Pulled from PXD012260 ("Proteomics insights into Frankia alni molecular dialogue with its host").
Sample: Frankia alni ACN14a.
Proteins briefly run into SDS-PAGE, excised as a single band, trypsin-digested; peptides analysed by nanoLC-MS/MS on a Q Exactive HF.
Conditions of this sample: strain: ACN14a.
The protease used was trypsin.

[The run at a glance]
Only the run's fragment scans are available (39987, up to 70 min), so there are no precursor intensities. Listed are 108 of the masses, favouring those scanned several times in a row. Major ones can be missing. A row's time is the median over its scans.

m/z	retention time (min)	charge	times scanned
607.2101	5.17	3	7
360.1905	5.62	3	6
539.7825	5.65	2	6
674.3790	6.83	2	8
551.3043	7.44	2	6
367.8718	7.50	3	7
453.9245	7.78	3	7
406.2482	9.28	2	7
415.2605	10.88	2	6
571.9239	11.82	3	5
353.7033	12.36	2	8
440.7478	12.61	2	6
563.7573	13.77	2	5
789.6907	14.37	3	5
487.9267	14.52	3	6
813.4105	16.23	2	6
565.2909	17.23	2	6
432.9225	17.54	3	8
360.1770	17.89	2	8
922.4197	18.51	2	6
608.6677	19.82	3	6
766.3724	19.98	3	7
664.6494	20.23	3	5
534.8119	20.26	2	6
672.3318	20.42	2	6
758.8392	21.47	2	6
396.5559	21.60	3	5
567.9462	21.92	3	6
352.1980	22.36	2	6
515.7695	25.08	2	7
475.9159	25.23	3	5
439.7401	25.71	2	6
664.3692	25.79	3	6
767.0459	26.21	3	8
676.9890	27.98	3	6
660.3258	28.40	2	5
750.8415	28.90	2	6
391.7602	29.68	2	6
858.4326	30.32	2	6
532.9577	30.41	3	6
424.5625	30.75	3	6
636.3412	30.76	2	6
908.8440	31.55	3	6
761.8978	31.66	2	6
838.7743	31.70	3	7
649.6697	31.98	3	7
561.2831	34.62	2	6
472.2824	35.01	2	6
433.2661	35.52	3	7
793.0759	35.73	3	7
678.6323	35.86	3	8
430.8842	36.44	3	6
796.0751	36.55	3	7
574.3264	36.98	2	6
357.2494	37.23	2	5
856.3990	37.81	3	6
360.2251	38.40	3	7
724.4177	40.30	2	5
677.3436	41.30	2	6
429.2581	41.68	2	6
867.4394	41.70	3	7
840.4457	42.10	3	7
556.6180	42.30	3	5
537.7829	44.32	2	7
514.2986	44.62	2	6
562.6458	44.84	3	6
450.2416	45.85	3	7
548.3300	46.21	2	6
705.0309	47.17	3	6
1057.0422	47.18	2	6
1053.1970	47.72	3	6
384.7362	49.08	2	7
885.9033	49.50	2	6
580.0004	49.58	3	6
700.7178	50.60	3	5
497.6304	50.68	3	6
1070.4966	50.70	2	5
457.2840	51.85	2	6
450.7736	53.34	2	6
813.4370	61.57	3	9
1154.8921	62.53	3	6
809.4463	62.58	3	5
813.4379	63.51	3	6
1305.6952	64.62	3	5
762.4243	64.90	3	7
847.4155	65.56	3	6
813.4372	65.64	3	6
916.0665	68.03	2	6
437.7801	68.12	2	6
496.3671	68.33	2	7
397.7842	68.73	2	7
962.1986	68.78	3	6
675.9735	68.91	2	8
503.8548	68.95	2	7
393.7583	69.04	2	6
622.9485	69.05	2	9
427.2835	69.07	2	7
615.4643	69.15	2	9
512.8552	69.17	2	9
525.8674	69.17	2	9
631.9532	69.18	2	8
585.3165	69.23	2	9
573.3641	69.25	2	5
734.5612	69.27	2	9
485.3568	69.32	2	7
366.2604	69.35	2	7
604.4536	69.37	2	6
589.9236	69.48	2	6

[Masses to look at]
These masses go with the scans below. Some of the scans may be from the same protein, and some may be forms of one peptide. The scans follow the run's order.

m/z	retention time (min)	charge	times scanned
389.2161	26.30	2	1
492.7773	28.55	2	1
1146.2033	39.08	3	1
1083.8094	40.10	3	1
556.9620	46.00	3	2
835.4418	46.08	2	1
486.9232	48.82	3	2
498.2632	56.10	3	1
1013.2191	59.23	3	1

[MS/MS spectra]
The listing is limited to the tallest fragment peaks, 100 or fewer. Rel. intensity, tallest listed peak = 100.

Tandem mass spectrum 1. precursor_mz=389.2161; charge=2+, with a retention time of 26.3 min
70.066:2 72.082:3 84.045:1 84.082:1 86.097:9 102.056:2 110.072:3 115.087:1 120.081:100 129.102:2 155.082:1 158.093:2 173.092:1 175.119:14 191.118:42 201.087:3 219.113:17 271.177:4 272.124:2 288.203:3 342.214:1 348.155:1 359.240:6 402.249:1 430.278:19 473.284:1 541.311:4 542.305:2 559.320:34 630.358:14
First choice: FAEAALR - 0.99
Peak assignments: 84.045 (imm(E-H2O)), 86.097 (imm(L/I)), 102.056 (imm(E)), 120.081 (imm(F)), 158.093 (y1-NH3), 173.092 (int. AE-CO), 175.119 (y1), 191.118 (a2), 201.087 (int. AE), 219.113 (b2), 271.177 (y2-NH3), 272.124 (int. AEA), 288.203 (y2), 342.214 (y3-NH3), 348.155 (b3), 359.240 (y3), 430.278 (y4), 541.311 (y5-H2O), 559.320 (y5), 630.358 (y6)

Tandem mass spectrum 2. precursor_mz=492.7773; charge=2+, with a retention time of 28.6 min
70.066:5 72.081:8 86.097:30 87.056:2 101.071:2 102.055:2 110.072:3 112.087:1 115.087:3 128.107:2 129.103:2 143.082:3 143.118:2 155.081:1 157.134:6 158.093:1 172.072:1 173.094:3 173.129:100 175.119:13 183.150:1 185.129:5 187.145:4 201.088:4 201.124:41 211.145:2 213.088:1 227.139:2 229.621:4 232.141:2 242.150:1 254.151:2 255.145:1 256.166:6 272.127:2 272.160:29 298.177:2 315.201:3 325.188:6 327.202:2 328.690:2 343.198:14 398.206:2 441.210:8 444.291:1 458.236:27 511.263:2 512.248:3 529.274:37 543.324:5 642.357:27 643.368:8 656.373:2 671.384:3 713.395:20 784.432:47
First choice: SIAAIAPGER - 0.99
Peak assignments: 70.066 (imm(P)), 86.097 (imm(L/I)), 102.055 (imm(E)), 112.087 (imm(R-NH3)), 115.087 (int. AA-CO), 143.082 (int. AA), 155.081 (int. PG), 157.134 (int. IA-CO), 158.093 (y1-NH3), 173.129 (a2), 175.119 (y1), 185.129 (int. IA), 201.124 (b2), 254.151 (b3-H2O), 256.166 (int. IAA), 272.160 (b3), 315.201 (a4), 325.188 (b4-H2O), 327.202 (int. AAIA), 343.198 (b4), 441.210 (y4-NH3), 458.236 (y4), 511.263 (y5-H2O), 512.248 (y5-NH3), 529.274 (y5), 642.357 (y6), 713.395 (y7), 784.432 (y8)

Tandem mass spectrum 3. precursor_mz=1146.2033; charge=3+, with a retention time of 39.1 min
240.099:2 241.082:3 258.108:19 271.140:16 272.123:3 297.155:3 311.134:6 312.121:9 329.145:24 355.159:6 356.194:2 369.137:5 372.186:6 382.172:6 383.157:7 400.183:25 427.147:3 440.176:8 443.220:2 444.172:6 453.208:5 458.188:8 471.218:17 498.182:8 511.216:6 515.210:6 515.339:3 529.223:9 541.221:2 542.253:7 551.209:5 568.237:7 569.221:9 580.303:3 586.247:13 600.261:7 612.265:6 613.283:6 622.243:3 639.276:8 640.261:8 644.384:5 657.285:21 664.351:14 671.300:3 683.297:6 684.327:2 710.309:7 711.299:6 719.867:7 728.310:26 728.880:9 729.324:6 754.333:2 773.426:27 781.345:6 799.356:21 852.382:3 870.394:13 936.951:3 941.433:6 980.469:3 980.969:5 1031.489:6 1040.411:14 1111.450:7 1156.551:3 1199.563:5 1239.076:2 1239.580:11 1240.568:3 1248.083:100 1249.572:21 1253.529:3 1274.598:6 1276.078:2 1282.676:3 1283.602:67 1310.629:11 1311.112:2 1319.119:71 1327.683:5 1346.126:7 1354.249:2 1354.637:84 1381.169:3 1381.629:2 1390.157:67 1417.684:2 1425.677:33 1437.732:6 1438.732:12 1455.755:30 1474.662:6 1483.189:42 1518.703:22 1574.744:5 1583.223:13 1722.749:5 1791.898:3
First choice: no confident match
Some peaks fit a peptide that may have been co-isolated: AAQEADAAAAAPSSYTSSQSDQPASAIDEEALRR (3+), giving 271.140 (b3), 400.183 (b4), 471.218 (b5), 515.339 (y4), 586.247 (b6), 644.384 (y5), 657.285 (b7), 773.426 (y6), 799.356 (b9), 870.394 (b10), 941.433 (b11), 1455.755 (y13)

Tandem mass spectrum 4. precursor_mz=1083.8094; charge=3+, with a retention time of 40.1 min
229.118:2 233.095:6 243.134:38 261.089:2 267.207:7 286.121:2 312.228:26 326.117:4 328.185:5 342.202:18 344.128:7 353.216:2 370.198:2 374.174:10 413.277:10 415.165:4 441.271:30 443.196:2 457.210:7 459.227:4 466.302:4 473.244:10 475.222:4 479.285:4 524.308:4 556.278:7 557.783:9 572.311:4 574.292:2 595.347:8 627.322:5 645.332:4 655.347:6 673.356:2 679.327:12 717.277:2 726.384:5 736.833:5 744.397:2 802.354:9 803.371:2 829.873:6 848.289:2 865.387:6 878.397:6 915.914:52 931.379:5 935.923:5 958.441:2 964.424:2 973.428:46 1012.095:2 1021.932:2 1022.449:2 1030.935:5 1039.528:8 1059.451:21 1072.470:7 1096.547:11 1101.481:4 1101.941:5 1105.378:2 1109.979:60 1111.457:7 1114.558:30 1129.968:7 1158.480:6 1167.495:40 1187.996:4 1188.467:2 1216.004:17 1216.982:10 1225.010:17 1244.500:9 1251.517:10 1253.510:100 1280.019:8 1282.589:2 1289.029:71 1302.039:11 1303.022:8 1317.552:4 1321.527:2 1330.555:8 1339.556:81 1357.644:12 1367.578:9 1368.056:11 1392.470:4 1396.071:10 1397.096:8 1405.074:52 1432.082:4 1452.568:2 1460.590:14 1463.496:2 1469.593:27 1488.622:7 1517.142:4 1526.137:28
First choice: VVLEMTAGDDTGDDTAGEDQDRRPGSAGEIDG - 0.99
Peak assignments: 229.118 (int. ID), 233.095 (int. MT), 243.134 (int. LE), 261.089 (int. EM), 312.228 (b3), 342.202 (int. VLE), 374.174 (int. LEM), 413.277 (a4), 441.271 (b4), 473.244 (int. VLEM), 475.222 (int. LEMT), 557.783 (y11(2+)), 572.311 (b5), 655.347 (b6-H2O), 673.356 (b6), 679.327 (y13(2+)), 726.384 (b7-H2O), 736.833 (y14(2+)), 744.397 (b7), 802.354 (y9), 829.873 (y16(2+)), 865.387 (y17(2+)), 915.914 (y18(2+)), 964.424 (y19-H2O(2+)), 973.428 (y19(2+)), 1021.932 (y20-H2O(2+)), 1030.935 (y20(2+)), 1059.451 (y21(2+)), 1096.547 (y11-H2O), 1109.979 (y22(2+)), 1114.558 (y11), 1158.480 (y23-H2O(2+)), 1167.495 (y23(2+)), 1216.004 (b23-NH3(2+)), 1225.010 (y24(2+)), 1244.500 (y25-H2O(2+)), 1253.510 (y25(2+)), 1280.019 (y26-H2O(2+)), 1289.029 (y26(2+)), 1330.555 (y27-H2O(2+)), 1339.556 (y27(2+)), 1357.644 (y13), 1396.071 (y28-H2O(2+)), 1405.074 (y28(2+)), 1460.590 (y29-H2O(2+)), 1469.593 (y29(2+)), 1517.142 (y30-H2O(2+)), 1526.137 (y30(2+))

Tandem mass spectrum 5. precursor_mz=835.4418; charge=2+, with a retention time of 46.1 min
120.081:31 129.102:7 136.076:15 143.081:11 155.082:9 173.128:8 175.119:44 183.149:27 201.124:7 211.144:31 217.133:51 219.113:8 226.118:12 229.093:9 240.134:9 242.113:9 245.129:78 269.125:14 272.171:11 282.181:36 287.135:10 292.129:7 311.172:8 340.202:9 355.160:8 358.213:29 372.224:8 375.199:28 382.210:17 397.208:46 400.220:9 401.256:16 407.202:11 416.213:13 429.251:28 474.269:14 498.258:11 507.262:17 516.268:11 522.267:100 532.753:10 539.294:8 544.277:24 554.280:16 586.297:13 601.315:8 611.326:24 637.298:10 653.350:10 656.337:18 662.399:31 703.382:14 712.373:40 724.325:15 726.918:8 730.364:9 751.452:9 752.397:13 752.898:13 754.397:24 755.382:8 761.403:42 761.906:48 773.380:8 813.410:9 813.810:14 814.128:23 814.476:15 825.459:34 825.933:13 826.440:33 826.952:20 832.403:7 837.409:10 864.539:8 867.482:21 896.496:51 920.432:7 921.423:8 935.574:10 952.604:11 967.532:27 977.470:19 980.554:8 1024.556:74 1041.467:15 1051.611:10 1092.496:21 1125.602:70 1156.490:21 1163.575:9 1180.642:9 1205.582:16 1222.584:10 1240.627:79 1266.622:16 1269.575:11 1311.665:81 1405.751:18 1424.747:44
First choice: FPLADTGAALTHVAER isolated at M+1 - 0.99
Peak assignments: 120.081 (imm(F)), 143.081 (int. AA), 175.119 (y1), 183.149 (int. PL-CO), 211.144 (int. PL), 217.133 (a2), 245.129 (b2), 282.181 (int. PLA), 287.135 (y2-NH3), 340.202 (b3-H2O), 358.213 (b3), 375.199 (y3), 397.208 (int. PLAD), 401.256 (a4), 429.251 (b4), 474.269 (y4), 498.258 (int. PLADT), 544.277 (b5), 611.326 (y5), 656.337 (y13(2+)), 712.373 (y6), 752.397 (y15-H2O(2+)), 752.898 (y15-NH3(2+)), 761.403 (y15(2+)), 761.906 (y15(2+) 13C), 773.380 (b8), 825.459 (y7), 825.933 (precursor-H2O(2+)), 826.440 (precursor-H2O(2+) 13C), 896.496 (y8), 967.532 (y9), 1024.556 (y10), 1125.602 (y11), 1240.627 (y12), 1311.665 (y13), 1424.747 (y14)

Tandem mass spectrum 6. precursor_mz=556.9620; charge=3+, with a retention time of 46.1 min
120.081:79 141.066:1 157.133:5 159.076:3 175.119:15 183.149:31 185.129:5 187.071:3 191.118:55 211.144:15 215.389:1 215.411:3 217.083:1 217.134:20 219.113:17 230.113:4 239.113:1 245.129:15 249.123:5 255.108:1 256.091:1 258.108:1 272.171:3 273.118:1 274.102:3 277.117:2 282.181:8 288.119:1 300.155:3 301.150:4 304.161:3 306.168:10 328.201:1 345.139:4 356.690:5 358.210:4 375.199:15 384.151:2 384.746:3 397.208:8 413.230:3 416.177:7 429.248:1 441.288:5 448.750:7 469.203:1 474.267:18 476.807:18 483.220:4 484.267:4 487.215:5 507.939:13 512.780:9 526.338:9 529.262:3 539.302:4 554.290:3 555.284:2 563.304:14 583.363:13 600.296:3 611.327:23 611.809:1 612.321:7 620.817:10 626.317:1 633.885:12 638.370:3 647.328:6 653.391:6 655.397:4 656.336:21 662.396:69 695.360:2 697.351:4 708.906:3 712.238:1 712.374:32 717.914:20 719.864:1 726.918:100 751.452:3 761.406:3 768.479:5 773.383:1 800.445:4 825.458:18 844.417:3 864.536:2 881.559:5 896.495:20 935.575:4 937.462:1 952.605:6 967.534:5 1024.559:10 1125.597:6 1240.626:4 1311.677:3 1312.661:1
First choice: FPLADTGAALTHVAER - 0.99
Peak assignments: 120.081 (imm(F)), 141.066 (int. TG-H2O), 157.133 (int. LA-CO), 159.076 (int. TG), 175.119 (y1), 183.149 (int. PL-CO), 185.129 (int. LA), 187.071 (int. AD), 211.144 (int. PL), 217.083 (int. DT), 217.134 (a2), 230.113 (int. TGA), 239.113 (int. TH), 245.129 (b2), 256.091 (int. DTG-H2O), 274.102 (int. DTG), 282.181 (int. PLA), 288.119 (int. ADT), 300.155 (int. LAD), 301.150 (int. TGAA), 304.161 (y2), 306.168 (y5(2+)), 345.139 (int. ADTG), 356.690 (y6(2+)), 358.210 (b3), 375.199 (y3), 397.208 (int. PLAD), 413.230 (y7(2+)), 429.248 (b4), 448.750 (y8(2+)), 474.267 (y4), 484.267 (y9(2+)), 507.939 (y15(3+)), 512.780 (y10(2+)), 563.304 (y11(2+)), 611.327 (y5), 611.809 (y12-H2O(2+)), 620.817 (y12(2+)), 647.328 (y13-H2O(2+)), 656.336 (y13(2+)), 712.374 (y6), 761.406 (y15(2+)), 773.383 (b8), 825.458 (y7), 844.417 (b9), 896.495 (y8), 967.534 (y9), 1024.559 (y10), 1125.597 (y11), 1240.626 (y12), 1311.677 (y13)

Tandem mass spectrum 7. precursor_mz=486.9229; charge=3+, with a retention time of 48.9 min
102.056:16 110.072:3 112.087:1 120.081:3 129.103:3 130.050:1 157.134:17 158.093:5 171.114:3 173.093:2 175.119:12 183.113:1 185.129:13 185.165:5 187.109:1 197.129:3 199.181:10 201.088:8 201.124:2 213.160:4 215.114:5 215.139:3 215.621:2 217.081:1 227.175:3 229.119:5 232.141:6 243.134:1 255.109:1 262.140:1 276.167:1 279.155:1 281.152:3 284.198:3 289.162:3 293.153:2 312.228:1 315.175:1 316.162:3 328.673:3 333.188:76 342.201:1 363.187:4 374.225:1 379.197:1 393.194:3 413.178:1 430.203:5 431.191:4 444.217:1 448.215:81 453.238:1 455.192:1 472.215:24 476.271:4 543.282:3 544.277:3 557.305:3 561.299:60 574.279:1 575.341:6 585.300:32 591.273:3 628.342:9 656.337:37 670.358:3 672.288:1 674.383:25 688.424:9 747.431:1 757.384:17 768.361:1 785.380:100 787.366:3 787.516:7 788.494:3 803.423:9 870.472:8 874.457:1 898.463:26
First choice: DRAELAELLDTGR - 0.99
Peak assignments: 102.056 (imm(E)), 112.087 (imm(R-NH3)), 158.093 (y1-NH3), 173.093 (int. AE-CO), 175.119 (y1), 199.181 (int. LL-CO), 201.088 (int. AE), 201.124 (int. LD-CO), 215.114 (y2-NH3), 215.139 (int. EL-CO), 217.081 (int. DT), 227.175 (int. LL), 229.119 (int. LD), 232.141 (y2), 243.134 (int. EL), 255.109 (b2-NH3), 281.152 (y5(2+)), 293.153 (b5(2+)), 315.175 (a3), 316.162 (y3-NH3), 328.673 (b6(2+)), 333.188 (y3), 342.201 (int. LLD), 393.194 (b7(2+)), 430.203 (y4-H2O), 431.191 (y4-NH3), 444.217 (a4), 448.215 (y4), 455.192 (b4-NH3), 472.215 (b4), 544.277 (y5-NH3), 557.305 (a5), 561.299 (y5), 585.300 (b5), 628.342 (a6), 656.337 (b6), 674.383 (y6), 757.384 (a7), 785.380 (b7), 803.423 (y7), 870.472 (a8), 874.457 (y8), 898.463 (b8)
Probably mixed in: ALVLVLTDK (2+), giving 185.129 (b2), 262.140 (y2), 284.198 (b3), 363.187 (y3), 476.271 (y4), 575.341 (y5), 688.424 (y6)

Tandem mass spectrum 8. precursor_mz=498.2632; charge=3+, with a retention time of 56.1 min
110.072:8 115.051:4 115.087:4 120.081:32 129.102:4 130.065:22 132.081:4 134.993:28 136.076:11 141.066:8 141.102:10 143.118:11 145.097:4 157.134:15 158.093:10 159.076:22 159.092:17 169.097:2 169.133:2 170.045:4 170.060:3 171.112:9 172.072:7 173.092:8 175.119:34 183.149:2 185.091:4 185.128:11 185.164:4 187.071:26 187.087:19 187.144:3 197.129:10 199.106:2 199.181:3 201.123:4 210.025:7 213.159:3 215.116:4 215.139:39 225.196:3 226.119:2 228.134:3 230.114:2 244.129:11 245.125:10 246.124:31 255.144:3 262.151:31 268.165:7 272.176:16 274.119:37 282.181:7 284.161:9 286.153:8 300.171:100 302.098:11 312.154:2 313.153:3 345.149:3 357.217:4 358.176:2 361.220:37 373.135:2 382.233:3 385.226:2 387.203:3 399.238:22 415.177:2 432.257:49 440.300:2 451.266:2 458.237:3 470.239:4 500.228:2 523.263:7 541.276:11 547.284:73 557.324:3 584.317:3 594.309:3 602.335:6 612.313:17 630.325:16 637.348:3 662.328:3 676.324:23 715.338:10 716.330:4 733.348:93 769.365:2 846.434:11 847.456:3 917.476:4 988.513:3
First choice: not identified

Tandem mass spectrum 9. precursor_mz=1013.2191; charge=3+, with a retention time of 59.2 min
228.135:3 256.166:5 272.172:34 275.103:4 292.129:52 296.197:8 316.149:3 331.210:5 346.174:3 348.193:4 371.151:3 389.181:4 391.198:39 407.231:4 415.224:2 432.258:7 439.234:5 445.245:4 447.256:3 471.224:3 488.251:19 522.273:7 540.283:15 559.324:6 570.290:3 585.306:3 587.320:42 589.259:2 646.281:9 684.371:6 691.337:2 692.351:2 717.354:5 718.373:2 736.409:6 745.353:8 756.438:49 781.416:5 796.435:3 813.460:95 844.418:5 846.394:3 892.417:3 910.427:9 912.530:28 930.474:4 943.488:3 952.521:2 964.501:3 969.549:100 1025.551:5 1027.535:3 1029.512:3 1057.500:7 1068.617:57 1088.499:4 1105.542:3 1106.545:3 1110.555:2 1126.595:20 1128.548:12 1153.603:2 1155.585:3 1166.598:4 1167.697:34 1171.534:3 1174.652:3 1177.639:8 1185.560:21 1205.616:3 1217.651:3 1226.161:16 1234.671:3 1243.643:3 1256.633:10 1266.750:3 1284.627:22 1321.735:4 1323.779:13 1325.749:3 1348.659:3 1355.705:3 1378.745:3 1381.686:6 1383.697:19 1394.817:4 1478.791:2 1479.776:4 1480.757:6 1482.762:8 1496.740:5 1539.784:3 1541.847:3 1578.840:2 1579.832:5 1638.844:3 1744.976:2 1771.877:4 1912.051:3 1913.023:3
First choice: YQVPVPPPFTPGSEFAGVVVGVGPQVTGVR - 0.90
Peak assignments: 228.135 (int. QV), 256.166 (int. GVV), 275.103 (b2-NH3), 292.129 (b2), 296.197 (int. VPV), 331.210 (y3), 391.198 (b3), 407.231 (y8(2+)), 432.258 (y4), 439.234 (int. PPPF), 471.224 (b4-NH3), 488.251 (b4), 540.283 (int. PPPFT), 559.324 (a5), 570.290 (b5-NH3), 587.320 (b5), 589.259 (int. PGSEFA), 684.371 (b6), 756.438 (y7), 781.416 (b7), 796.435 (y8-NH3), 813.460 (y8), 912.530 (y9), 952.521 (y10-NH3), 969.549 (y10), 1025.551 (b9), 1068.617 (y11), 1126.595 (b10), 1167.697 (y12), 1177.639 (y24(2+)), 1217.651 (y25-NH3(2+)), 1226.161 (y25(2+)), 1266.750 (y13), 1323.779 (y14), 1394.817 (y15), 1496.740 (b14), 1771.877 (b17), 1912.051 (y20)

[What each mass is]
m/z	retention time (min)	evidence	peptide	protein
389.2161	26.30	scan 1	FAEAALR	Quinone oxidoreductase (Q0RPC7)
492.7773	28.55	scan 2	SIAAIAPGER	Quinone oxidoreductase (Q0RPC7)
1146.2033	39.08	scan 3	unknown	-
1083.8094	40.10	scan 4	VVLEMTAGDDTGDDTAGEDQDRRPGSAGEIDG	Quinone oxidoreductase (Q0RPC7)
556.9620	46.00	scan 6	FPLADTGAALTHVAER	Quinone oxidoreductase (Q0RPC7)
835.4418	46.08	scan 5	FPLADTGAALTHVAER isolated at M+1	Quinone oxidoreductase (Q0RPC7)
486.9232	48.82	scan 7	DRAELAELLDTGR	Quinone oxidoreductase (Q0RPC7)
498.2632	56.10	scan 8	unknown	-
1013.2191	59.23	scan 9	YQVPVPPPFTPGSEFAGVVVGVGPQVTGVR	Quinone oxidoreductase (Q0RPC7)

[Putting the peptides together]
- Scans 1, 2, 4, 5, 6, 7 and 9: 6 peptides of Quinone oxidoreductase (FRAAL1956, Q0RPC7). These scans cover residues 13-42, 95-104, 180-186, 238-250, 259-274 and 280-311 of its 311 residues.